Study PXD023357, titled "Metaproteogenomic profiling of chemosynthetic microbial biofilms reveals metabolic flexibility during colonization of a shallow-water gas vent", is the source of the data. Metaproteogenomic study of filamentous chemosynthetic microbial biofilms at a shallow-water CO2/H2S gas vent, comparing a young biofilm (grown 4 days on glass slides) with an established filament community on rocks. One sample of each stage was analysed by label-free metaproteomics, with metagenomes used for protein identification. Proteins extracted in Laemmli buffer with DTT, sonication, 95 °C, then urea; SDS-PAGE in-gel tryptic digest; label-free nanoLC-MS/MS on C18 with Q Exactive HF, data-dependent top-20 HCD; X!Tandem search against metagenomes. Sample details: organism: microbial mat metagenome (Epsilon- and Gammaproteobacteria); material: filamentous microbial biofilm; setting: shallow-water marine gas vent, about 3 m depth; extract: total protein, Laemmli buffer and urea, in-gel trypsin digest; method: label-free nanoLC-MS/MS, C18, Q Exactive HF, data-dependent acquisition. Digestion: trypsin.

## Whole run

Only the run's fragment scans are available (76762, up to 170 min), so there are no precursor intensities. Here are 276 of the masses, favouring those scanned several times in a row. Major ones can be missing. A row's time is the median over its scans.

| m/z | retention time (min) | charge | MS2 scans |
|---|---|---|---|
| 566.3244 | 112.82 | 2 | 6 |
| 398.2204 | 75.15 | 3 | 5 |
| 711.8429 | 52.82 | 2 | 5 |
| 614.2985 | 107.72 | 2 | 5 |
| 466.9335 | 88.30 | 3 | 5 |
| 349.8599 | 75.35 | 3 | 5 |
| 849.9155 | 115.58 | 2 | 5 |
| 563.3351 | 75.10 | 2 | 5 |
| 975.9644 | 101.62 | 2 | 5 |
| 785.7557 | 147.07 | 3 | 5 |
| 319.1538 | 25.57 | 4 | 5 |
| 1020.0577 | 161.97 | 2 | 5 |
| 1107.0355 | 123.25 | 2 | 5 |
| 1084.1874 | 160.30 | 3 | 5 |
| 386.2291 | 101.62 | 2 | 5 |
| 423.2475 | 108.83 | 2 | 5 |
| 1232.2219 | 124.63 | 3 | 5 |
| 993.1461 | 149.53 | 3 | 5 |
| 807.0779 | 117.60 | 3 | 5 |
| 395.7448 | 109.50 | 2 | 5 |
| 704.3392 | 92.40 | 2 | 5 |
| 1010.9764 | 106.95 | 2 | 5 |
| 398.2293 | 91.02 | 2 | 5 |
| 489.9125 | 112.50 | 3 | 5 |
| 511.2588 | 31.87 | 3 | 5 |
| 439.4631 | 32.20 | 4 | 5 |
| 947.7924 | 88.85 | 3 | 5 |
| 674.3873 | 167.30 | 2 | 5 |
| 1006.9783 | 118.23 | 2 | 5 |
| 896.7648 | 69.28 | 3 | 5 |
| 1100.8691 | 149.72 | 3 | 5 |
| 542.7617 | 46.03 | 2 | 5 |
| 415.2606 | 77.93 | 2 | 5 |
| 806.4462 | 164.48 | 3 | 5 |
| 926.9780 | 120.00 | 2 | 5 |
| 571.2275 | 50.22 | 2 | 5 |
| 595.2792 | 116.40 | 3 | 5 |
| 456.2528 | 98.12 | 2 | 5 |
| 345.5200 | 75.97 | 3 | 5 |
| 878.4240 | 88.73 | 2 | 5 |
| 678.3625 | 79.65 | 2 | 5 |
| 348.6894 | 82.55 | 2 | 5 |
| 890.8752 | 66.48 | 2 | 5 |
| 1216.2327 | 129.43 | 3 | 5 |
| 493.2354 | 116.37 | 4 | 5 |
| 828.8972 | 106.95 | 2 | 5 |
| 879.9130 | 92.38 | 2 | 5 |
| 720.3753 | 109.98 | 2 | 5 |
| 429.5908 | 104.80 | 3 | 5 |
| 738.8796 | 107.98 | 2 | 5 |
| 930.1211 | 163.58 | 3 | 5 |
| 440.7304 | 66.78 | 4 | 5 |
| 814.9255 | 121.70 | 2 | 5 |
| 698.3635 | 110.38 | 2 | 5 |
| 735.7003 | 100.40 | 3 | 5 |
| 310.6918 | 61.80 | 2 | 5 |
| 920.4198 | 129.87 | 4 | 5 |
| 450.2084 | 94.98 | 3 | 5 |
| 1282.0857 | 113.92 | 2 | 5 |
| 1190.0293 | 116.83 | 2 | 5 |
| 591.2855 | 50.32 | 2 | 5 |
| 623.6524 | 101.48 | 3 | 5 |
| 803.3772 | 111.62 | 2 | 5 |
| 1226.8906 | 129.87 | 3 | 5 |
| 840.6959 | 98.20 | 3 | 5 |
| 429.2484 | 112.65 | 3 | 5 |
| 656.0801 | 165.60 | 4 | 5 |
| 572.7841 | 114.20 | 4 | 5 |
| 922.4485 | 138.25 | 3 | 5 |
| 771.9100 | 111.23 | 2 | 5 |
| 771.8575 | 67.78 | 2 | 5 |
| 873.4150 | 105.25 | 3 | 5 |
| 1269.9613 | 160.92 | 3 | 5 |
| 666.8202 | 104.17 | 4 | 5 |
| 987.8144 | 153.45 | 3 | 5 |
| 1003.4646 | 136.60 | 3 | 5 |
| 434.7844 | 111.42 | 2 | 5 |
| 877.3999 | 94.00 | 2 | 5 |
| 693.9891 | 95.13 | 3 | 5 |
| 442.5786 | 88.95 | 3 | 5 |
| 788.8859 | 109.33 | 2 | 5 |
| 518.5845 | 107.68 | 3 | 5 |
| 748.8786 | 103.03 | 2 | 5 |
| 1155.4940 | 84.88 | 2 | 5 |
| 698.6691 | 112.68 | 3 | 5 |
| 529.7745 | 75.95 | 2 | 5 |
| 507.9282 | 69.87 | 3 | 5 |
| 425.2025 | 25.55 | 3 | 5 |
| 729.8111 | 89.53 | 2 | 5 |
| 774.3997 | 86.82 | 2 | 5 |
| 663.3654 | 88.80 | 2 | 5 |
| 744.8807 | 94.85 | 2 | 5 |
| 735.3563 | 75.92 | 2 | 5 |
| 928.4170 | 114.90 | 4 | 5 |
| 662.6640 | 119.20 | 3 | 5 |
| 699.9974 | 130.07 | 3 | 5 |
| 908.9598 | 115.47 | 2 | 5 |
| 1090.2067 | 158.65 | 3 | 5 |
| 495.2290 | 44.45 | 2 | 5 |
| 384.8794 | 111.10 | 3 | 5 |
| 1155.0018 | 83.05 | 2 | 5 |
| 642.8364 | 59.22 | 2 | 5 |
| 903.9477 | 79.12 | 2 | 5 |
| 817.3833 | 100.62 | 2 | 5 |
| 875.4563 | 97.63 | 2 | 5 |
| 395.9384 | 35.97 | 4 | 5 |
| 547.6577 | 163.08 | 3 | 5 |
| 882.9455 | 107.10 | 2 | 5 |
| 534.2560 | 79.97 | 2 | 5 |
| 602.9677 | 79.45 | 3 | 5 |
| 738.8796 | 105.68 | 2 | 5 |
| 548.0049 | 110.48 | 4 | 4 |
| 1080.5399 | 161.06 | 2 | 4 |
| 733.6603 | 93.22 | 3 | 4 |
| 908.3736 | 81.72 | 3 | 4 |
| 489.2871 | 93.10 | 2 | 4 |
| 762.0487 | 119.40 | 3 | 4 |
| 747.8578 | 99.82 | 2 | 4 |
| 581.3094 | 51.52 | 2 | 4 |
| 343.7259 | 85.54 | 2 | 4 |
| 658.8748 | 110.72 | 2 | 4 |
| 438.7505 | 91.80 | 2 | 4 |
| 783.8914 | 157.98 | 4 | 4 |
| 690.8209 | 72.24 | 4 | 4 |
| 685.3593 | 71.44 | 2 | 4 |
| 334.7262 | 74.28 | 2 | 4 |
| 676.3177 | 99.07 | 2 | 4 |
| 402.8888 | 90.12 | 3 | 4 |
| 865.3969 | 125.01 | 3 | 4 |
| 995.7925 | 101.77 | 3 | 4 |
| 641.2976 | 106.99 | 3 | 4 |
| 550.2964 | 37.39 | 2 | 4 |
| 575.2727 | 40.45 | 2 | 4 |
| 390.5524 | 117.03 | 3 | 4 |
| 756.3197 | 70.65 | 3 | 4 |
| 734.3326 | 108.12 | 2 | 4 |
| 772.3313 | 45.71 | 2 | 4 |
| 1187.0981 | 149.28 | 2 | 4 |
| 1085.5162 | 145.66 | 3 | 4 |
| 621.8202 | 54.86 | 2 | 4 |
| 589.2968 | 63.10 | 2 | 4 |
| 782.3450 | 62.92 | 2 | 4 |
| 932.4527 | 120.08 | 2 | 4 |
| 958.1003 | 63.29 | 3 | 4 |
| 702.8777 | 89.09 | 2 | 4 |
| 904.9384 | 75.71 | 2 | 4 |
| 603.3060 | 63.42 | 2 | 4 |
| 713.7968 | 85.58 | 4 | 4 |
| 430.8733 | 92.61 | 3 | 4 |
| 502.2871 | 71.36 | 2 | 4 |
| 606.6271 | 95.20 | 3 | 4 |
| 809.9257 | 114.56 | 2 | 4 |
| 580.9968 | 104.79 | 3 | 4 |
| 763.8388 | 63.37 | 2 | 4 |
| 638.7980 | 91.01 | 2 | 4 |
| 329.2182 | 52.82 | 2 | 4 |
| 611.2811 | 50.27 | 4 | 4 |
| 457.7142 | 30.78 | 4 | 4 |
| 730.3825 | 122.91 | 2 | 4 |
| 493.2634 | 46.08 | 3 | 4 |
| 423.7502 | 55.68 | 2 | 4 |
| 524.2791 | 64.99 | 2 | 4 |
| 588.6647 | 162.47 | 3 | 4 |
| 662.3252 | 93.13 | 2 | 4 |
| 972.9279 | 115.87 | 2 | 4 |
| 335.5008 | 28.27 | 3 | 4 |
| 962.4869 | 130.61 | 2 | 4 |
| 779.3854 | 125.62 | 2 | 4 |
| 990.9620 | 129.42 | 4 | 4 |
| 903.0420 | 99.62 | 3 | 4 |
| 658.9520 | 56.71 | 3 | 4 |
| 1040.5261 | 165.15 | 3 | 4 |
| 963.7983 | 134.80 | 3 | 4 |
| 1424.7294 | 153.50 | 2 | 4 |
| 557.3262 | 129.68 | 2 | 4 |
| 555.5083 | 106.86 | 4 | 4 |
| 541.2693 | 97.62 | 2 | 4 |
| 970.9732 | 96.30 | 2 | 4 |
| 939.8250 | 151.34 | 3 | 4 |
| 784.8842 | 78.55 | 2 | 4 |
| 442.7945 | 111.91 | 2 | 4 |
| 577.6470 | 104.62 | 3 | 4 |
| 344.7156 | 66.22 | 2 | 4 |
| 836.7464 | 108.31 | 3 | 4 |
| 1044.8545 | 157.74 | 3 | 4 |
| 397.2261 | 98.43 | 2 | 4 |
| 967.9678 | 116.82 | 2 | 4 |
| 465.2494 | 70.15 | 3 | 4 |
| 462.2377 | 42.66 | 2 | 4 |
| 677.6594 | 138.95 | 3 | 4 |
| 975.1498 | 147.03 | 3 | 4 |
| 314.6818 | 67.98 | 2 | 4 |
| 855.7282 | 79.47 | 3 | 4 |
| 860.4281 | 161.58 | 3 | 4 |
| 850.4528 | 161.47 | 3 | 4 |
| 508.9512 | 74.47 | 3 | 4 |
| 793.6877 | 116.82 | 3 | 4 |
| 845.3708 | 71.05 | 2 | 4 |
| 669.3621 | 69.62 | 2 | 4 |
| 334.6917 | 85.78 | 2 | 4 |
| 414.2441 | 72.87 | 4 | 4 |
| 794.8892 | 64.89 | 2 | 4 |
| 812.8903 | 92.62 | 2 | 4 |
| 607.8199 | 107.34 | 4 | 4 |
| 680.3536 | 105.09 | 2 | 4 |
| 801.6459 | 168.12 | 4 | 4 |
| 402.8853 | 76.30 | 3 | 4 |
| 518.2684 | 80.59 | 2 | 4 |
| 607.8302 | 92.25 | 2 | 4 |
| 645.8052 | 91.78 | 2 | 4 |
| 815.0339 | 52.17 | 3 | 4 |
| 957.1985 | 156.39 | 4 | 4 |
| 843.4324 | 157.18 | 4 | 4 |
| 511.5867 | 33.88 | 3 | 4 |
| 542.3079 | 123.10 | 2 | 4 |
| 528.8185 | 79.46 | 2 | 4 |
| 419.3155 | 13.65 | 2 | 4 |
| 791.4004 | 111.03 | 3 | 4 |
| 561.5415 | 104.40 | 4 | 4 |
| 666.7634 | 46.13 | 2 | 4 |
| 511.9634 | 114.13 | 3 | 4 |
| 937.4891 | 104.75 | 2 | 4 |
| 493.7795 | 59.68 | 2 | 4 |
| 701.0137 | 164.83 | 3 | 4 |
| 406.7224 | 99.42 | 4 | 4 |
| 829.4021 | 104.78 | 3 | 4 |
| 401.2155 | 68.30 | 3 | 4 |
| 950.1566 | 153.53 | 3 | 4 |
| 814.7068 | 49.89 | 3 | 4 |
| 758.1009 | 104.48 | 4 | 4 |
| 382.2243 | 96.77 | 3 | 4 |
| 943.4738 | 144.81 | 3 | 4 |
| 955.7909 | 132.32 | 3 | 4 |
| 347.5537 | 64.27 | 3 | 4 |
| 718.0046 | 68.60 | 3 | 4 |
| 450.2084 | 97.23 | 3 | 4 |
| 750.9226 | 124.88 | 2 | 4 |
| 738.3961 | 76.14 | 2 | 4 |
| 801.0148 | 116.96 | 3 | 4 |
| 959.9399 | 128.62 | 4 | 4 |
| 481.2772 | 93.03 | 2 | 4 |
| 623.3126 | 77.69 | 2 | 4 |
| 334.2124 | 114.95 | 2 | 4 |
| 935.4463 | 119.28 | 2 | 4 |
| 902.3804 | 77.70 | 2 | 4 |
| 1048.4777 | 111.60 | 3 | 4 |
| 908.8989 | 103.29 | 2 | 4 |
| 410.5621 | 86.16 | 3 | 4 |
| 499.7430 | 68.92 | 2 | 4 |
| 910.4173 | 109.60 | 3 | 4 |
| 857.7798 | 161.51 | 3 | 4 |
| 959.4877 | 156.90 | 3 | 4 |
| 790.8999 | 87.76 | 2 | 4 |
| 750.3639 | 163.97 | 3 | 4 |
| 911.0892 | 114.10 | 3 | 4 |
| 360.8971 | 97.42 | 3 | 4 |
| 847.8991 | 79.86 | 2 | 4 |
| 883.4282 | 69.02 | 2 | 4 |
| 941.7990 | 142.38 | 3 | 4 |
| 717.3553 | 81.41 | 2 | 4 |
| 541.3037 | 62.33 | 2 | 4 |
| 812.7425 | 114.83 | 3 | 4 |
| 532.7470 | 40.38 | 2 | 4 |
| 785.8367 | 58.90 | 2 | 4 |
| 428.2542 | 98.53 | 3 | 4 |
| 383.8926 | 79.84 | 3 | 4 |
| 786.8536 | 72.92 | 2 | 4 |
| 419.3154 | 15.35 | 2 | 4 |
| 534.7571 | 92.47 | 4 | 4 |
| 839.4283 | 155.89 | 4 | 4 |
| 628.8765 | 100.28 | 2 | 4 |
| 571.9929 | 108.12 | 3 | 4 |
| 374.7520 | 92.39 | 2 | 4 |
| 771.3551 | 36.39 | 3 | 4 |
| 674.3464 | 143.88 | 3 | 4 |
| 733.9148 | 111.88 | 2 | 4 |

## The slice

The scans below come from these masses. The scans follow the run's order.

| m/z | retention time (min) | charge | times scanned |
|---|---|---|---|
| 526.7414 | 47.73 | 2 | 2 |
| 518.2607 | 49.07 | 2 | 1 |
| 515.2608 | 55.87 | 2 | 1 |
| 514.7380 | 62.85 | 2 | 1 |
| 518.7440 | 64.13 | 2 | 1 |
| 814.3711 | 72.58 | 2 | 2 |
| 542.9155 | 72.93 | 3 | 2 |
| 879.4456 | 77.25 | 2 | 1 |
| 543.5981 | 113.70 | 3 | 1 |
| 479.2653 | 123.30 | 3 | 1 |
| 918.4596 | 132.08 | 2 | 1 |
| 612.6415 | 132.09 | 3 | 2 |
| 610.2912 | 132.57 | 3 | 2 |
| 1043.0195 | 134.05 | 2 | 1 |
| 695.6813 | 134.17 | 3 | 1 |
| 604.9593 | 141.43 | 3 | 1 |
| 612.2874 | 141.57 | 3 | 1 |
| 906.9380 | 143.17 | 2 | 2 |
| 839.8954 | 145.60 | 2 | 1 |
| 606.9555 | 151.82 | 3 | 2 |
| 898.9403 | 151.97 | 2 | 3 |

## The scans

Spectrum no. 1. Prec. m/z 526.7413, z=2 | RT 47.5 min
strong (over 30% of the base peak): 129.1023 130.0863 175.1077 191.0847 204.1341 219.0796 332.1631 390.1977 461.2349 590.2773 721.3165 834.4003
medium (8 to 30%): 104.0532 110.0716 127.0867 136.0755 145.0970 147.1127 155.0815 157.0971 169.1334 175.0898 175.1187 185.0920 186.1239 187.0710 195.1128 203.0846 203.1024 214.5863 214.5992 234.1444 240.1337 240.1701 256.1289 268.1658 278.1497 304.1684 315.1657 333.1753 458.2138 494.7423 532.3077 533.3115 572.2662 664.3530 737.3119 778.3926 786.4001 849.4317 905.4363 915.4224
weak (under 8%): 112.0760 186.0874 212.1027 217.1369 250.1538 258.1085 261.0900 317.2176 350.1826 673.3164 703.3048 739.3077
Peptide matches:
1) M[+15.9949]ALMEAGEGK [very high, 99%]
Peaks accounted for:
- 721.3165: y7
- 191.0847: a2
- 204.1341: y2
- 219.0796: b2
- 834.4003: y8
- 461.2349: y5
- 332.1631: b3
- 590.2773: y6
- 130.0863: y1-17
- 129.1023: y1-18
- 390.1977: y4
- 905.4363: y9
- 268.1658: b3-64
- 494.7423: prec-64^2
- 572.2662: y6-18
- 147.1127: y1
- 315.1657: y3-18
- 186.1239: y2-18
- 333.1753: y3
- 155.0815: b2-64
- 104.0532: Imm-M
- 304.1684: a3
- 187.0710: internal GE
- 258.1085: internal EAG
- 261.0900: internal ME
- 703.3048: y7-18

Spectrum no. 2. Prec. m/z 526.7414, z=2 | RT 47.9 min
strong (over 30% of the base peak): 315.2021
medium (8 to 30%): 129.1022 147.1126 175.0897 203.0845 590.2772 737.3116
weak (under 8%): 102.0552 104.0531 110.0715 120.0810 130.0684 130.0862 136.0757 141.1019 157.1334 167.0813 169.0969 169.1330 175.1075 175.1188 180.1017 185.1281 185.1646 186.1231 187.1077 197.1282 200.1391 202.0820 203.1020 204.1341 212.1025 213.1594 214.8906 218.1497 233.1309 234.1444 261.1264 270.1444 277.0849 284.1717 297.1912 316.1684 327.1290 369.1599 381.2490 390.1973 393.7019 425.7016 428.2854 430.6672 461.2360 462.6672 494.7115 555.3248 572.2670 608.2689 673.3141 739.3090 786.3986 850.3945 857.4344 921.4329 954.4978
The same precursor as scan 1 and at about the same time. A modification may sit on another residue here, which would move the fragments between the two sites. The peaks in common include scan 1's y1, y2, y4, y5 and y6.
Peptide matches:
1) MALM[+15.9949]EAGEGK [very high, 99%]
Peaks accounted for:
- 175.0897: a2
- 147.1126: y1
- 203.0845: b2
- 737.3116: y7
- 129.1022: y1-18
- 590.2772: y6
- 204.1341: y2
- 673.3141: y7-64
- 786.3986: y8-64
- 130.0862: y1-17
- 104.0531: Imm-M
- 461.2360: y5
- 850.3945: y8
- 921.4329: y9
- 390.1973: y4
- 857.4344: y9-64
- 425.7016: y8^2
- 316.1684: b3
- 572.2670: y6-18
- 187.1077: y2-17
- 393.7019: y8-64^2
- 186.1231: y2-18
- 369.1599: y7^2
- 102.0552: Imm-E

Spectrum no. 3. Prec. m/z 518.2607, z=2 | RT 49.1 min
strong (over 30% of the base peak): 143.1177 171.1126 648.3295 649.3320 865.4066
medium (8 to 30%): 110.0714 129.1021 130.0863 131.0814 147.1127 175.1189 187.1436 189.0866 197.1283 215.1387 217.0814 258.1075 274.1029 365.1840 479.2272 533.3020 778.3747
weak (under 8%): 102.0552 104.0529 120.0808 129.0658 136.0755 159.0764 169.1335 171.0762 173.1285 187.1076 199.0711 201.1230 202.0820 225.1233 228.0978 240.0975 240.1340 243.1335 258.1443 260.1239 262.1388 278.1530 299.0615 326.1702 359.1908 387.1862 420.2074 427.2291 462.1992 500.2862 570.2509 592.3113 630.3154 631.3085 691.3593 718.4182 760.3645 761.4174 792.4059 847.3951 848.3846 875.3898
Peptide matches:
1) AVSQ[+0.9840]GINSMK [very high, 99%]
Peaks accounted for:
- 143.1177: a2
- 865.4066: y8
- 649.3320: y6
- 171.1126: b2
- 129.1021: y1-18
- 479.2272: y4
- 147.1127: y1
- 189.0866: internal SQ[+0.9840]-28
- 778.3747: y7
- 365.1840: y3
- 274.1029: internal SQ[+0.9840]G
- 217.0814: internal SQ[+0.9840]
- 130.0863: y1-17
- 847.3951: y8-18
- 359.1908: a4
- 387.1862: b4
- 592.3113: y5
- 462.1992: y4-17
- 278.1530: y2
- 202.0820: internal NS
- 258.1443: b3
- 240.1340: b3-18
- 760.3645: y7-18
- 848.3846: y8-17
- 199.0711: internal SQ[+0.9840]-18
- 187.1076: internal VS
- 104.0529: Imm-M

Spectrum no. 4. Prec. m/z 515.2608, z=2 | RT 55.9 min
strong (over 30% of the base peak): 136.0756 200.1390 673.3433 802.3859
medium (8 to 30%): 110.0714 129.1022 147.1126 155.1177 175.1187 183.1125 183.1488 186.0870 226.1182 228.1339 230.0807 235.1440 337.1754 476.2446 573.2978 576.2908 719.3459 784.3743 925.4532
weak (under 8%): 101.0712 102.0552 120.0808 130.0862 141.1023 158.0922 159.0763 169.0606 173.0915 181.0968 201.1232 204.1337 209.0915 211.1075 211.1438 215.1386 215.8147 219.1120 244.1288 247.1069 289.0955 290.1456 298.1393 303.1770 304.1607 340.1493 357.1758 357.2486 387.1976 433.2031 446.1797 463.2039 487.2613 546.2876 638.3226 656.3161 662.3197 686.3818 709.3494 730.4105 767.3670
Peptide matches:
1) NIEPLC[+57.0215]QR [high, 95%]
Peaks accounted for:
- 673.3433: y5
- 200.1390: a2
- 802.3859: y6
- 228.1339: b2
- 175.1187: y1
- 784.3743: y6-18
- 337.1754: y5^2
- 576.2908: y4
- 183.1488: internal PL-28
- 463.2039: y3
- 357.1758: b3
- 211.1075: b2-17
- 656.3161: y5-17
- 211.1438: internal PL
- 102.0552: Imm-E
- 303.1770: y2
- 158.0922: y1-17
- 101.0712: Imm-Q
- 446.1797: y3-17
- 289.0955: internal C[+57.0215]Q
- 340.1493: b3-17

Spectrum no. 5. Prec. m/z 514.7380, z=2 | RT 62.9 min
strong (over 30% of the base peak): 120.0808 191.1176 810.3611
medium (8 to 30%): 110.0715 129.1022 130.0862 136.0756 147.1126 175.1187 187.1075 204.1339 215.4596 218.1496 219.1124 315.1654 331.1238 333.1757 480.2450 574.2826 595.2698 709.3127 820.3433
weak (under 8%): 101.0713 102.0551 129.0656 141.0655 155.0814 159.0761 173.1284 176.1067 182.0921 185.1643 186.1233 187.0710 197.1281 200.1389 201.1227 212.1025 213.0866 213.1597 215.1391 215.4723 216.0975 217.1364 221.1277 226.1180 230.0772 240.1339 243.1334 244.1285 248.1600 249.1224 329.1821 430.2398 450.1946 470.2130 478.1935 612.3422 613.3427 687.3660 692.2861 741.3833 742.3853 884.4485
Peptide matches:
1) AFTNN[+0.9840]FEGK [very high, 98%]
Peaks accounted for:
- 120.0808: Imm-F
- 191.1176: a2
- 810.3611: y7
- 204.1339: y2
- 129.1022: y1-18
- 709.3127: y6
- 480.2450: y4
- 219.1124: b2
- 147.1126: y1
- 187.1075: y2-17
- 595.2698: y5
- 315.1654: y3-18
- 130.0862: y1-17
- 331.1238: internal TNN[+0.9840]
- 333.1757: y3
- 102.0551: Imm-E
- 216.0975: internal TN
- 692.2861: y6-17
- 187.0710: internal EG
- 186.1233: y2-18
- 470.2130: y8-18^2
- 159.0761: internal EG-28
- 249.1224: internal FT
- 230.0772: internal NN[+0.9840]
- 221.1277: internal FT-28
- 478.1935: internal FTNN[+0.9840]

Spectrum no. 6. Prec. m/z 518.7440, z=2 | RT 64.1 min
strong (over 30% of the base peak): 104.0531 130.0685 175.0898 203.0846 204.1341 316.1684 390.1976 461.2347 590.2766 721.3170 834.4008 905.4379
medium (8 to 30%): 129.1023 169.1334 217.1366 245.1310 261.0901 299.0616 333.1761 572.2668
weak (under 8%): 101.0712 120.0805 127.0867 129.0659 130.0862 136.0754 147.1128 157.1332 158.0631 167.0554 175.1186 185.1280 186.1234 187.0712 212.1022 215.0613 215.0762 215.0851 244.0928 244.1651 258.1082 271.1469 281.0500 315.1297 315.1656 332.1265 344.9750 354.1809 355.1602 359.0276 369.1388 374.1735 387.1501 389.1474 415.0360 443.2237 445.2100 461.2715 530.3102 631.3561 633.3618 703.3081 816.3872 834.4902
Relative to scan 1, the neutral mass is about 15.99 Da lighter. The peaks in common include scan 1's y2, y3, y4, y5, y6, y7, y8 and y9. Shifted by that mass: that scan's b2 to 203.0846, b3 to 316.1684.
Peptide matches:
1) MALMEAGEGK [very high, 99%]
Peaks accounted for:
- 203.0846: b2
- 175.0898: a2
- 721.3170: y7
- 834.4008: y8
- 590.2766: y6
- 461.2347: y5
- 104.0531: Imm-M
- 905.4379: y9
- 390.1976: y4
- 204.1341: y2
- 316.1684: b3
- 217.1366: internal LM-28
- 129.1023: y1-18
- 572.2668: y6-18
- 261.0901: internal ME
- 245.1310: internal LM
- 333.1761: y3
- 187.0712: internal GE
- 147.1128: y1
- 315.1656: y3-18
- 186.1234: y2-18
- 157.1332: internal AL-28
- 332.1265: internal MEA
- 185.1280: internal AL
- 703.3081: y7-18
- 443.2237: y5-18
- 374.1735: internal LME
- 387.1501: internal EAGE
- 258.1082: internal EAG
- 816.3872: y8-18
- 445.2100: internal ALME
- 244.0928: internal GEG
- 101.0712: internal AG-28
- 389.1474: internal MEAG
- 130.0862: y1-17
- 129.0659: internal AG
- 315.1297: internal AGEG

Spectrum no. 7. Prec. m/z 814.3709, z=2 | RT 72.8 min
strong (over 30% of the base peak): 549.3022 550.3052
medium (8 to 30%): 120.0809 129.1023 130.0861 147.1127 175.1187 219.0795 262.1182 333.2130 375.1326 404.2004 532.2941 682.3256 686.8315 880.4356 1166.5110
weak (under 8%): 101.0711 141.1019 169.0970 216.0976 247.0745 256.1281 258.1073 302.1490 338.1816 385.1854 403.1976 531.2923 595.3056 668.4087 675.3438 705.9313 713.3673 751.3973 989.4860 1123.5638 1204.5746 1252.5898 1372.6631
Peptide matches:
1) DMQEDKEGVFDSVK at M+1 [very high, 99%]
Peaks accounted for:
- 129.1023: y1-18
- 147.1127: y1
- 682.3256: y12-17^2
- 219.0795: a2
- 880.4356: y8
- 130.0861: y1-17
- 333.2130: y3
- 375.1326: b3
- 120.0809: Imm-F
- 751.3973: y7
- 247.0745: b2
- 101.0711: Imm-Q
- 1123.5638: y10
- 595.3056: y5

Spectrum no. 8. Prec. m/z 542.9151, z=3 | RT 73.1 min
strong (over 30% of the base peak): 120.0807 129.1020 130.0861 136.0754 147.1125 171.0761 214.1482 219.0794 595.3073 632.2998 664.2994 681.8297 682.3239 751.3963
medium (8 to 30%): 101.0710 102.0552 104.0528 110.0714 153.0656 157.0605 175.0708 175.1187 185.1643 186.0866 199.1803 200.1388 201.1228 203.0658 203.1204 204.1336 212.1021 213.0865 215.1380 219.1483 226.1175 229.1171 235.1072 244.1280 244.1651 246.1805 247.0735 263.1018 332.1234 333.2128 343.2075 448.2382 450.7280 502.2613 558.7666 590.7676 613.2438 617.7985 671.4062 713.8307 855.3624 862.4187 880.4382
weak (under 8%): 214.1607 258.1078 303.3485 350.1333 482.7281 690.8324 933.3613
Peptide matches:
1) DMQEDKEGVFDSVK [very high, 99%]
Peaks accounted for:
- 219.0794: a2
- 129.1020: y1-18
- 120.0807: Imm-F
- 147.1125: y1
- 682.3239: y12-17^2
- 681.8297: y12-18^2
- 595.3073: y5
- 751.3963: y7
- 130.0861: y1-17
- 880.4382: y8
- 333.2128: y3
- 448.2382: y4
- 101.0710: Imm-Q
- 246.1805: y2
- 617.7985: y11-18^2
- 247.0735: b2
- 104.0528: Imm-M
- 332.1234: internal FDS-18
- 102.0552: Imm-E
- 350.1333: internal FDS
- 933.3613: b8
- 690.8324: y12^2

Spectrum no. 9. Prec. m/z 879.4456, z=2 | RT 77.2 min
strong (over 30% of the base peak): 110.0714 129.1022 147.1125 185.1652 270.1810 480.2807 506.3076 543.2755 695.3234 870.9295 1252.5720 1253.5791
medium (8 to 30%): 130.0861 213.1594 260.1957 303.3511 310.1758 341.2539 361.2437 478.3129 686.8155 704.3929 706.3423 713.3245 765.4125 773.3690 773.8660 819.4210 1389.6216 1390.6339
Peptide matches:
1) VIGVHGNFDDTQNTLK [very high, 99%]
Peaks accounted for:
- 270.1810: b3
- 695.3234: y12^2
- 1253.5791: y11 M+1
- 1252.5720: y11
- 870.9295: prec-17^2
- 129.1022: y1-18
- 506.3076: b5
- 147.1125: y1
- 110.0714: Imm-H
- 185.1652: a2
- 704.3929: y6
- 773.8660: y14^2 M+1
- 773.3690: y14^2
- 686.8155: y12-17^2
- 213.1594: b2
- 478.3129: a5
- 819.4210: y7
- 260.1957: y2
- 361.2437: y3
- 130.0861: y1-17

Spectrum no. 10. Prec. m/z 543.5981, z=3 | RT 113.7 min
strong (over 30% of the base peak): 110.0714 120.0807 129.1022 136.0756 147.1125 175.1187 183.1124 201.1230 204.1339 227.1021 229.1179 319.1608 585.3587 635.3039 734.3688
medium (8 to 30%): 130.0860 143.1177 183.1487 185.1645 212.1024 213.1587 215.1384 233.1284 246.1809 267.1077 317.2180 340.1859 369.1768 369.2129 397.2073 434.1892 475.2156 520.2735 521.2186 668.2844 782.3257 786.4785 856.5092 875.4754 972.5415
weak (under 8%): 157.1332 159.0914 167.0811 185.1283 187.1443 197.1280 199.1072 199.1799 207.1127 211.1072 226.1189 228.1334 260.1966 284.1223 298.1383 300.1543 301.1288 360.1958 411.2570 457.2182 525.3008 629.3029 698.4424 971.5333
Peptide matches:
1) KYIDDVLNFSDN[+0.9840]GK [very high, 99%]
Peaks accounted for:
- 120.0807: Imm-F
- 129.1022: y1-18
- 147.1125: y1
- 136.0756: Imm-Y
- 734.3688: b6
- 204.1339: y2
- 319.1608: y3
- 635.3039: b5
- 521.2186: y5
- 130.0860: y1-17
- 782.3257: y7
- 668.2844: y6
- 434.1892: y4
- 520.2735: b4

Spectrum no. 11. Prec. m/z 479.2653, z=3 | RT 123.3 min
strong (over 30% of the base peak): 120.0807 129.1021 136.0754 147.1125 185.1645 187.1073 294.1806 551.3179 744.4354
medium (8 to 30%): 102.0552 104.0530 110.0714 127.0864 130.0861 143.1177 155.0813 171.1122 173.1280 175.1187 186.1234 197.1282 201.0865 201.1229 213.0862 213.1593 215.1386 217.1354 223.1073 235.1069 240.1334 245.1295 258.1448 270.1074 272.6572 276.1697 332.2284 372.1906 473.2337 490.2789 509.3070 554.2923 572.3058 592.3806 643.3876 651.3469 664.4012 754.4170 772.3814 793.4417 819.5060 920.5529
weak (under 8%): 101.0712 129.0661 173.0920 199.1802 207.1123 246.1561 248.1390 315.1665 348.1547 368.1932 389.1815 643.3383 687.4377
Peptide matches:
1) ADKASVAELGSIFK [very high, 99%]
Peaks accounted for:
- 120.0807: Imm-F
- 129.1021: y1-18
- 551.3179: y5
- 294.1806: y2
- 147.1125: y1
- 664.4012: y6
- 130.0861: y1-17
- 240.1334: internal ASV-18
- 102.0552: Imm-E
- 572.3058: b6
- 258.1448: internal ASV
- 772.3814: b8
- 793.4417: y7
- 554.2923: b6-18
- 276.1697: y2-18
- 473.2337: b5
- 643.3383: b7
- 368.1932: b4-18
- 315.1665: b3

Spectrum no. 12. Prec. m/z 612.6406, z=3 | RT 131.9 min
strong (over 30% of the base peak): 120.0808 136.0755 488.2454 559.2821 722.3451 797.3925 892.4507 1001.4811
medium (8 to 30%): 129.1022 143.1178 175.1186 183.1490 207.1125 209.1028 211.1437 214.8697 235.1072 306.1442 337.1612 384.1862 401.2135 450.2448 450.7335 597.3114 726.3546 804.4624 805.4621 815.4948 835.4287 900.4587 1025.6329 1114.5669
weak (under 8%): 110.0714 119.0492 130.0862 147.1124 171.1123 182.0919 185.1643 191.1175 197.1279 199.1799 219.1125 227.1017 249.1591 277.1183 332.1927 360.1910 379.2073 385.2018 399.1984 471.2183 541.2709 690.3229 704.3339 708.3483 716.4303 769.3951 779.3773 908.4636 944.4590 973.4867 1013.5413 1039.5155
Peptide matches:
1) AHQIFEAFGLYASPER [very high, 99%]
Peaks accounted for:
- 722.3451: y6
- 559.2821: y5
- 120.0808: Imm-F
- 136.0755: Imm-Y
- 488.2454: y4
- 1001.4811: b9
- 797.3925: b7
- 892.4507: y8
- 235.1072: internal YA
- 175.1186: y1
- 337.1612: b3
- 207.1125: internal YA-28
- 401.2135: y3
- 726.3546: b6
- 450.2448: b4
- 384.1862: y3-17
- 209.1028: b2
- 835.4287: y7
- 1114.5669: b10
- 143.1178: internal GL-28
- 597.3114: b5
- 944.4590: b8
- 110.0714: Imm-H
- 277.1183: internal FE
- 471.2183: y4-17
- 779.3773: b7-18
- 541.2709: y5-18
- 1039.5155: y9
- 171.1123: internal GL
- 704.3339: y6-18
- 379.2073: internal HQI
- 191.1175: internal AF-28
- 219.1125: internal AF
- 769.3951: a7
- 973.4867: a9
- 399.1984: b7^2
- 708.3483: b6-18
- 227.1017: internal PE

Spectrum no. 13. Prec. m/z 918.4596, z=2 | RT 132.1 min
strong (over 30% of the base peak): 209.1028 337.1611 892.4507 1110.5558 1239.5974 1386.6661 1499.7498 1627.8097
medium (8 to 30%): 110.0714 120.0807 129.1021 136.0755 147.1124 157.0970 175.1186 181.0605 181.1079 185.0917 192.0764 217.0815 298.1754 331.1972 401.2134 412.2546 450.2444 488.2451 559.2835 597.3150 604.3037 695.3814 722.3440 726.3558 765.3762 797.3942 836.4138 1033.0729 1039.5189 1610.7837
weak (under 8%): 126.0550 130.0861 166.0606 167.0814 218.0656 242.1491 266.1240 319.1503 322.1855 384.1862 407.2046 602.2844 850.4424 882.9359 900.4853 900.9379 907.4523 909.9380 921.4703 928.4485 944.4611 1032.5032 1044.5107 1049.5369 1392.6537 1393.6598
The same neutral mass as scan 12, in a different charge state and at about the same time. Shared peaks include scan 12's b8, y1, y3, y4, y5, y6, y8 and y9.
Peptide matches:
1) AHQIFEAFGLYASPER [very high, 99%]
Peaks accounted for:
- 209.1028: b2
- 337.1611: b3
- 1386.6661: y12
- 1499.7498: y13
- 1627.8097: y14
- 1110.5558: y10
- 1239.5974: y11
- 892.4507: y8
- 1039.5189: y9
- 450.2444: b4
- 136.0755: Imm-Y
- 120.0807: Imm-F
- 181.1079: a2
- 185.0917: internal SP
- 175.1186: y1
- 110.0714: Imm-H
- 722.3440: y6
- 1610.7837: y14-17
- 726.3558: b6
- 797.3942: b7
- 401.2134: y3
- 488.2451: y4
- 157.0970: internal SP-28
- 559.2835: y5
- 597.3150: b5
- 319.1503: b3-18
- 882.9359: y15^2
- 909.9380: prec-17^2
- 384.1862: y3-17
- 266.1240: internal HQ
- 167.0814: internal SP-18
- 242.1491: internal QI
- 944.4611: b8

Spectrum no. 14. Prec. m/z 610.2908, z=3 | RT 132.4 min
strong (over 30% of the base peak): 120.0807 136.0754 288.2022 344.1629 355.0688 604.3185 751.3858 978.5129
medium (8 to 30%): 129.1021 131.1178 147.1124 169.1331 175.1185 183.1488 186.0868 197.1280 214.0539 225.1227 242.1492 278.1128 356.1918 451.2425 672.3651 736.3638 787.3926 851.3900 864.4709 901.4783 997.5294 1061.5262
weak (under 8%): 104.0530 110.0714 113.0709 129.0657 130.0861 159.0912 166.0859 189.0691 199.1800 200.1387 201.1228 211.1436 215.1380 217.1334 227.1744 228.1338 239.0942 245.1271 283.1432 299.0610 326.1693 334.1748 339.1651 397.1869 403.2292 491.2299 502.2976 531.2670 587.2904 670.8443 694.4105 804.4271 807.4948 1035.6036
Peptide matches:
1) GGYFPVM[+15.9949]PIDSM[+15.9949]VDLR [very high, 99%]
Peaks accounted for:
- 136.0754: Imm-Y
- 288.2022: y2
- 120.0807: Imm-F
- 344.1629: internal PVM[+15.9949]
- 278.1128: b3
- 997.5294: y9-64
- 787.3926: y7-64
- 1061.5262: y9
- 851.3900: y7
- 175.1185: y1
- 672.3651: y6-64
- 736.3638: y6
- 104.0530: Imm-M
- 403.2292: y3
- 502.2976: y4
- 531.2670: y9^2
- 326.1693: internal PID
- 491.2299: internal FPVM[+15.9949]

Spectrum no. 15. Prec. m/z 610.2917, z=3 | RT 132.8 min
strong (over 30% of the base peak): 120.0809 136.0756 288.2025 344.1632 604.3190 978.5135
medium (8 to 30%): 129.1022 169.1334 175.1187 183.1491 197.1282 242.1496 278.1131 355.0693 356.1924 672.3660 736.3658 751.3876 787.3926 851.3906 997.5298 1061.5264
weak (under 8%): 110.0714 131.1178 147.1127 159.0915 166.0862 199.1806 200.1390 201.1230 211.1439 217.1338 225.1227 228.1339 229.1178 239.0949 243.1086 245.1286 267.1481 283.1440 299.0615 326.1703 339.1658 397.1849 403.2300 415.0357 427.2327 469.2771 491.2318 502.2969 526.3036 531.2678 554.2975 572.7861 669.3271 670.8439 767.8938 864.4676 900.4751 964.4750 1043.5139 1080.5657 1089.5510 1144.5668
The same precursor as scan 14 and at about the same time. Recurring here: scan 14's y1, y2, y3, y4, y6, y7, y9 and y9^2.
Peptide matches:
1) GGYFPVM[+15.9949]PIDSM[+15.9949]VDLR [very high, 99%]
Peaks accounted for:
- 136.0756: Imm-Y
- 288.2025: y2
- 120.0809: Imm-F
- 344.1632: internal PVM[+15.9949]
- 278.1131: b3
- 1061.5264: y9
- 997.5298: y9-64
- 851.3906: y7
- 787.3926: y7-64
- 197.1282: internal PV
- 169.1334: internal PV-28
- 175.1187: y1
- 183.1491: internal PI-28
- 672.3660: y6-64
- 736.3658: y6
- 403.2300: y3
- 502.2969: y4
- 1144.5668: y10-64
- 531.2678: y9^2
- 326.1703: internal PID
- 491.2318: internal FPVM[+15.9949]
- 964.4750: y8
- 245.1286: internal FP
- 669.3271: internal PVM[+15.9949]PID
- 211.1439: internal PI
- 217.1338: internal FP-28
- 201.1230: internal ID-28
- 900.4751: y8-64
- 1043.5139: y9-18
- 554.2975: internal PVM[+15.9949]PI
- 229.1178: internal ID

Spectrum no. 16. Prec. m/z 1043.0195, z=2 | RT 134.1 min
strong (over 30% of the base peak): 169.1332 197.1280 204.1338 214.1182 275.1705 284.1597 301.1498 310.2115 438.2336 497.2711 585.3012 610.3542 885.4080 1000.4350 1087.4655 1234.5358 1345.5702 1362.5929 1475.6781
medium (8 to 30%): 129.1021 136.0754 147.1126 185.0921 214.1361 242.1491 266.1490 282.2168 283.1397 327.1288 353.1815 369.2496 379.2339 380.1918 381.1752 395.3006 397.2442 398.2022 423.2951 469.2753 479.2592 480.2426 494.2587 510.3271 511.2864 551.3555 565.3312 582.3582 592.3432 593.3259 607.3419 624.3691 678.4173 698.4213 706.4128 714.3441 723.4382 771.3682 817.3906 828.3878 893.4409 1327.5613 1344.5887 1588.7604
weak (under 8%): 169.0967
Peptide matches:
1) VNSPVIIQFSN[+0.9840]GGGEFYAGK [very high, 98%]
Peaks accounted for:
- 885.4080: y9
- 1087.4655: y11
- 1234.5358: y12
- 1475.6781: y14
- 310.2115: internal PVI
- 197.1280: internal PV
- 1345.5702: y13-17
- 1000.4350: y10
- 1362.5929: y13
- 284.1597: internal SPV
- 275.1705: y3
- 497.2711: b5
- 438.2336: y4
- 585.3012: y5
- 610.3542: b6
- 204.1338: y2
- 169.1332: internal PV-28
- 301.1498: b3
- 214.1182: b2
- 397.2442: internal SPVI
- 593.3259: b6-17
- 1588.7604: y15
- 398.2022: b4
- 381.1752: b4-17
- 423.2951: internal PVII
- 592.3432: b6-18
- 266.1490: internal SPV-18
- 1344.5887: y13-18
- 828.3878: y8
- 129.1021: y1-18
- 706.4128: b7-17
- 723.4382: b7
- 479.2592: b5-18
- 480.2426: b5-17
- 469.2753: a5
- 551.3555: internal PVIIQ
- 147.1126: y1
- 771.3682: y7
- 185.0921: internal SP
- 582.3582: a6
- 136.0754: Imm-Y
- 283.1397: b3-18
- 714.3441: y6
- 380.1918: b4-18
- 698.4213: internal PVIIQF
- 242.1491: internal IQ

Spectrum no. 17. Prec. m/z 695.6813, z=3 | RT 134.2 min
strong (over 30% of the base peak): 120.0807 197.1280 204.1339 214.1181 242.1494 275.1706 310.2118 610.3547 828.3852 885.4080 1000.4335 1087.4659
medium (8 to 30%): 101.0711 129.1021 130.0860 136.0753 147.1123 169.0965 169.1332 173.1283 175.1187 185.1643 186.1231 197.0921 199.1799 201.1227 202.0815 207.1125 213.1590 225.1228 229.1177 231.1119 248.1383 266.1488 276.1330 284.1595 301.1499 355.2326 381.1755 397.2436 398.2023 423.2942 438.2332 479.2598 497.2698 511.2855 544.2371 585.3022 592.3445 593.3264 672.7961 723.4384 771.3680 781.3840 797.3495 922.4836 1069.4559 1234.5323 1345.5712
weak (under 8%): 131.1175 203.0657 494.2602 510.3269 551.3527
The same neutral mass as scan 16, in a different charge state and at about the same time. Recurring here: that scan's y4, y5, y7, y8, y9, y10, y11 and y12.
Peptide matches:
1) VNSPVIIQFSN[+0.9840]GGGEFYAGK [very high, 99%]
Peaks accounted for:
- 120.0807: Imm-F
- 1087.4659: y11
- 1000.4335: y10
- 885.4080: y9
- 610.3547: b6
- 214.1181: b2
- 242.1494: internal IQ
- 310.2118: internal PVI
- 197.1280: internal PV
- 275.1706: y3
- 828.3852: y8
- 204.1339: y2
- 438.2332: y4
- 585.3022: y5
- 1234.5323: y12
- 136.0753: Imm-Y
- 129.1021: y1-18
- 497.2698: b5
- 284.1595: internal SPV
- 593.3264: b6-17
- 301.1499: b3
- 147.1123: y1
- 592.3445: b6-18
- 186.1231: a2
- 397.2436: internal SPVI
- 169.1332: internal PV-28
- 771.3680: y7
- 723.4384: b7
- 101.0711: Imm-Q
- 197.0921: b2-17
- 381.1755: b4-17
- 672.7961: y13-18^2
- 398.2023: b4
- 423.2942: internal PVII
- 248.1383: internal QF-28
- 266.1488: internal SPV-18
- 202.0815: internal NS
- 479.2598: b5-18
- 276.1330: internal QF
- 355.2326: internal IIQ
- 130.0860: y1-17
- 1345.5712: y13-17
- 213.1590: internal VI
- 185.1643: internal VI-28
- 1069.4559: y11-18
- 544.2371: y11^2
- 551.3527: internal PVIIQ
- 203.0657: internal SN[+0.9840]

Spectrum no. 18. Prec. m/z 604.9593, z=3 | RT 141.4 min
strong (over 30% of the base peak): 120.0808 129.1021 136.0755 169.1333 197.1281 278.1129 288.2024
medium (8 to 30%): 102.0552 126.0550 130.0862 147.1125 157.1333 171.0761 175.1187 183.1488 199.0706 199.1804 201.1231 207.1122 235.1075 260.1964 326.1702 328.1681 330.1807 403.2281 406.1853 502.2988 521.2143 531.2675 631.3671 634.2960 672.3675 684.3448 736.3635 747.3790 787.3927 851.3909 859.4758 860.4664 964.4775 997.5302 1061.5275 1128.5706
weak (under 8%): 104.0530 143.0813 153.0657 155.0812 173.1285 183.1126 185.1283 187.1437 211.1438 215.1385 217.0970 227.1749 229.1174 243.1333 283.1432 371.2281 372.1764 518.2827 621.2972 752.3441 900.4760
Relative to scan 14, the neutral mass is about 15.99 Da lighter. Recurring here: scan 14's y1, y2, y3, y4, y6, y7, y9 and y9^2.
Peptide matches:
1) GGYFPVMPIDSM[+15.9949]VDLR [very high, 99%]
Peaks accounted for:
- 136.0755: Imm-Y
- 288.2024: y2
- 120.0808: Imm-F
- 278.1129: b3
- 997.5302: y9-64
- 851.3909: y7
- 787.3927: y7-64
- 175.1187: y1
- 1061.5275: y9
- 531.2675: y9^2
- 672.3675: y6-64
- 736.3635: y6
- 502.2988: y4
- 326.1702: internal PID
- 1128.5706: y10-64
- 403.2281: y3
- 964.4775: y8
- 328.1681: internal PVM
- 900.4760: y8-64
- 104.0530: Imm-M
- 752.3441: b7
- 621.2972: b6

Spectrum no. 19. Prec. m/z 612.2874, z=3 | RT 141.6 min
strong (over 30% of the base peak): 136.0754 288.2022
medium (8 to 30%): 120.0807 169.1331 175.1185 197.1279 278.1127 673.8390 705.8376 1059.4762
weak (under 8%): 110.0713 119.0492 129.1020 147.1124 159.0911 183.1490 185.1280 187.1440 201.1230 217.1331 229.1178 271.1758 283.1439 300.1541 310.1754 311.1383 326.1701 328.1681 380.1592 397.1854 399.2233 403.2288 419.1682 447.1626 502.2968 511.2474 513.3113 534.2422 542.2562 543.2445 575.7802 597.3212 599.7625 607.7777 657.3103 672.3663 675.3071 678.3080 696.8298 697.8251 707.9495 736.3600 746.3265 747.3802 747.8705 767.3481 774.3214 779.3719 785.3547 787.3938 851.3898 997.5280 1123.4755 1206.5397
Against scan 15, the neutral mass is about 5.99 Da heavier. The peaks in common include scan 15's b3, y1, y2, y3, y4 and y6.
Peptide matches:
1) GGYFPVMPIDSM[+15.9949]VDLR plus a sodium ion in place of a proton (+21.982 Da), site not determined [high, 90%]
Peaks accounted for:
- 136.0754: Imm-Y
- 288.2022: y2
- 120.0807: Imm-F
- 278.1127: b3
- 673.8390: y12-64^2
- 197.1279: internal PV
- 705.8376: y12^2
- 169.1331: internal PV-28
- 175.1185: y1
- 283.1439: internal YF-28
- 403.2288: y3
- 672.3663: y6-64
- 607.7777: y10^2
- 542.2562: y9^2
- 328.1681: internal PVM
- 502.2968: y4
- 779.3719: y13^2
- 201.1230: internal DL-28
- 271.1758: y2-17
- 696.8298: y12-18^2
- 736.3600: y6
- 575.7802: y10-64^2
- 657.3103: y11^2
- 229.1178: internal DL
- 311.1383: internal YF

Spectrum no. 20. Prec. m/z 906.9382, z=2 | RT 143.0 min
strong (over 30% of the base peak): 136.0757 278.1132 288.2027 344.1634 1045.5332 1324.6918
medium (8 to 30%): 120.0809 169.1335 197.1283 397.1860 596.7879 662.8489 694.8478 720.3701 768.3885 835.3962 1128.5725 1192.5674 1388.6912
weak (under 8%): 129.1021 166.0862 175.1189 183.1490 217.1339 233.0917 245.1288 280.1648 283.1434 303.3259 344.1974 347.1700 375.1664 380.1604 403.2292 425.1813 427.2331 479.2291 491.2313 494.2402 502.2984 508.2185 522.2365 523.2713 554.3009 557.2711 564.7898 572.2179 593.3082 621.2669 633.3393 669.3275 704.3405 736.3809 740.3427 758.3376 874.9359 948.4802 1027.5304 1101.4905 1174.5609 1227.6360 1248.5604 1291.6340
The same neutral mass as scan 18, at another charge, but 2 min later. A modification may sit on another residue here, which would move the fragments between the two sites. Shared peaks include that scan's b3, y1, y2, y3 and y4.
Peptide matches:
1) GGYFPVM[+15.9949]PIDSMVDLR [very high, 99%]
Peaks accounted for:
- 1045.5332: y9
- 288.2027: y2
- 136.0757: Imm-Y
- 1324.6918: y12-64
- 344.1634: internal PVM[+15.9949]
- 278.1132: b3
- 1388.6912: y12
- 694.8478: y12^2
- 720.3701: y6
- 1192.5674: y10
- 197.1283: internal PV
- 1128.5725: y10-64
- 596.7879: y10^2
- 120.0809: Imm-F
- 835.3962: y7
- 169.1335: internal PV-28
- 768.3885: y13^2
- 662.8489: y12-64^2
- 397.1860: a4
- 175.1189: y1
- 1291.6340: y11
- 564.7898: y10-64^2
- 1227.6360: y11-64
- 874.9359: prec-64^2
- 403.2292: y3
- 948.4802: y8
- 704.3405: b7-64
- 494.2402: a5
- 425.1813: b4
- 633.3393: y5
- 522.2365: b5
- 491.2313: internal FPVM[+15.9949]
- 245.1288: internal FP
- 523.2713: y9^2
- 736.3809: y13-64^2
- 554.3009: internal PVM[+15.9949]PI
- 669.3275: internal PVM[+15.9949]PID
- 344.1974: internal FPV
- 502.2984: y4
- 1174.5609: y10-18
- 217.1339: internal FP-28
- 1027.5304: y9-18

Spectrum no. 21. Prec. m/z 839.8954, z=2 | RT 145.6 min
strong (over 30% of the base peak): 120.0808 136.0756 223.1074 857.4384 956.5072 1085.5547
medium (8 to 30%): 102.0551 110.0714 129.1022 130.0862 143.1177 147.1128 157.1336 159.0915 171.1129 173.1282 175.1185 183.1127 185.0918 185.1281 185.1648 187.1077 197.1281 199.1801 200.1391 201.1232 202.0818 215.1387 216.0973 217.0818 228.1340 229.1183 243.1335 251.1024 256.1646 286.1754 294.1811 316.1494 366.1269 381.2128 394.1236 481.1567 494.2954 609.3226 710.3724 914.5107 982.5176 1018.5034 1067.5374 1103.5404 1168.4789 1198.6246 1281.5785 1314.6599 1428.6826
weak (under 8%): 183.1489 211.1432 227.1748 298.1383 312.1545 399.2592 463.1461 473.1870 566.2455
Peptide matches:
1) SYDDLEVFTDISFK [very high, 99%]
Peaks accounted for:
- 223.1074: a2
- 120.0808: Imm-F
- 857.4384: y7
- 136.0756: Imm-Y
- 956.5072: y8
- 1085.5547: y9
- 129.1022: y1-18
- 381.2128: y3
- 251.1024: b2
- 147.1128: y1
- 201.1232: internal IS
- 481.1567: b4
- 710.3724: y6
- 215.1387: internal LE-28
- 494.2954: y4
- 1428.6826: y12
- 243.1335: internal LE
- 229.1183: internal DL
- 366.1269: b3
- 130.0862: y1-17
- 183.1127: internal IS-18
- 173.1282: internal IS-28
- 609.3226: y5
- 294.1811: y2
- 102.0551: Imm-E
- 316.1494: internal DIS
- 1198.6246: y10
- 394.1236: internal YDD
- 217.0818: internal TD
- 1067.5374: y9-18
- 298.1383: internal DIS-18
- 463.1461: b4-18
- 473.1870: internal DDLE

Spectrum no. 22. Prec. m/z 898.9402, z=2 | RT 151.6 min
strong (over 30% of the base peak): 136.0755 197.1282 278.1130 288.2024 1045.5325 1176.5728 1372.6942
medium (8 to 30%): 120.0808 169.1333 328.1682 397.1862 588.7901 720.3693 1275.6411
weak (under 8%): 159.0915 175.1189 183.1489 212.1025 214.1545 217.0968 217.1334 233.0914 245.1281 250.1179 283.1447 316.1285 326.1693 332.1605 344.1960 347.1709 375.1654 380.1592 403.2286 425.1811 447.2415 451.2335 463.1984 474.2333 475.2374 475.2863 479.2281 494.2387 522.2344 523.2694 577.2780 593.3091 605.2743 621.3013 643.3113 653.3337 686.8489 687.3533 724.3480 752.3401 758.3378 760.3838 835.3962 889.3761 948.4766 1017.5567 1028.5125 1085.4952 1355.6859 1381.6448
Compared with scan 18, the neutral mass is about 15.99 Da lighter. Recurring here: that scan's b3, b6, b7, y1, y2 and y3. Shifted by that mass, divided by the ion's charge: scan 18's y6 to 720.3693, y7 to 835.3962, y8 to 948.4766, y9 to 1045.5325, y9^2 to 523.2694.
Peptide matches:
1) GGYFPVMPIDSMVDLR [very high, 99%]
Peaks accounted for:
- 1045.5325: y9
- 1372.6942: y12
- 136.0755: Imm-Y
- 288.2024: y2
- 278.1130: b3
- 197.1282: internal PV
- 1176.5728: y10
- 720.3693: y6
- 169.1333: internal PV-28
- 120.0808: Imm-F
- 328.1682: internal PVM
- 397.1862: a4
- 1275.6411: y11
- 588.7901: y10^2
- 835.3962: y7
- 523.2694: y9^2
- 724.3480: a7
- 175.1189: y1
- 344.1960: internal FPV
- 494.2387: a5
- 621.3013: b6
- 752.3401: b7
- 593.3091: a6
- 687.3533: y12^2 M+1
- 245.1281: internal FP
- 403.2286: y3
- 425.1811: b4
- 686.8489: y12^2
- 948.4766: y8
- 522.2344: b5
- 250.1179: a3
- 326.1693: internal PID
- 1028.5125: y9-17
- 475.2374: internal FPVM
- 643.3113: internal PIDSMV
- 760.3838: y13^2
- 653.3337: internal PVMPID
- 217.1334: internal FP-28

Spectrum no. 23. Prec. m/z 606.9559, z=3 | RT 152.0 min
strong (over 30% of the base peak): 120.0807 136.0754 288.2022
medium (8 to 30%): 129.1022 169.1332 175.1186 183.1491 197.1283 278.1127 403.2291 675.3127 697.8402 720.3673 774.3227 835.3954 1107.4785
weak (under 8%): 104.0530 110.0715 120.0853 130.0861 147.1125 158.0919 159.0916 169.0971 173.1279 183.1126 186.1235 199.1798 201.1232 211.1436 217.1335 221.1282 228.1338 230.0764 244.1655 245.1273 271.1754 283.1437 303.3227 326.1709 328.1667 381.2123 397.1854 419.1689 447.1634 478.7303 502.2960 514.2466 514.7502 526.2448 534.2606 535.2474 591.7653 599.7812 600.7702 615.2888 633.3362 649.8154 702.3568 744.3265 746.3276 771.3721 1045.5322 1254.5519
Peptide matches: unknown

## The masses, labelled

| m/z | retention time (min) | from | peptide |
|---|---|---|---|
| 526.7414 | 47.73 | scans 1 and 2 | M[+15.9949]ALMEAGEGK |
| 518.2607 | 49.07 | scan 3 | AVSQ[+0.9840]GINSMK |
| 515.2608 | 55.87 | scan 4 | NIEPLC[+57.0215]QR |
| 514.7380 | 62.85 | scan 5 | AFTNN[+0.9840]FEGK |
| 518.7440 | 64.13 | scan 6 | MALMEAGEGK |
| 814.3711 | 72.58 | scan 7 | DMQEDKEGVFDSVK at M+1 |
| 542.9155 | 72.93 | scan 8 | DMQEDKEGVFDSVK |
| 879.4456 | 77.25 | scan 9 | VIGVHGNFDDTQNTLK |
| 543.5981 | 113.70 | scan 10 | KYIDDVLNFSDN[+0.9840]GK |
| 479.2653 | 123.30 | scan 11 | ADKASVAELGSIFK |
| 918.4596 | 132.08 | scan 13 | AHQIFEAFGLYASPER |
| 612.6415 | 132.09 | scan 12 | AHQIFEAFGLYASPER |
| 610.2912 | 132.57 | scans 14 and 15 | GGYFPVM[+15.9949]PIDSM[+15.9949]VDLR |
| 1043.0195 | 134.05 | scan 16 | VNSPVIIQFSN[+0.9840]GGGEFYAGK |
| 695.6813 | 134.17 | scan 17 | VNSPVIIQFSN[+0.9840]GGGEFYAGK |
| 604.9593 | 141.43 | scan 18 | GGYFPVMPIDSM[+15.9949]VDLR |
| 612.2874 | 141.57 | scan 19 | GGYFPVMPIDSM[+15.9949]VDLR with a sodium ion in place of a proton (+21.982 Da); the site is not settled |
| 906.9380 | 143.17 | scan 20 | GGYFPVM[+15.9949]PIDSMVDLR |
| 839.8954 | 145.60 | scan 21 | SYDDLEVFTDISFK |
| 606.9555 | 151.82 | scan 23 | unlabelled |
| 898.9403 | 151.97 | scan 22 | GGYFPVMPIDSMVDLR |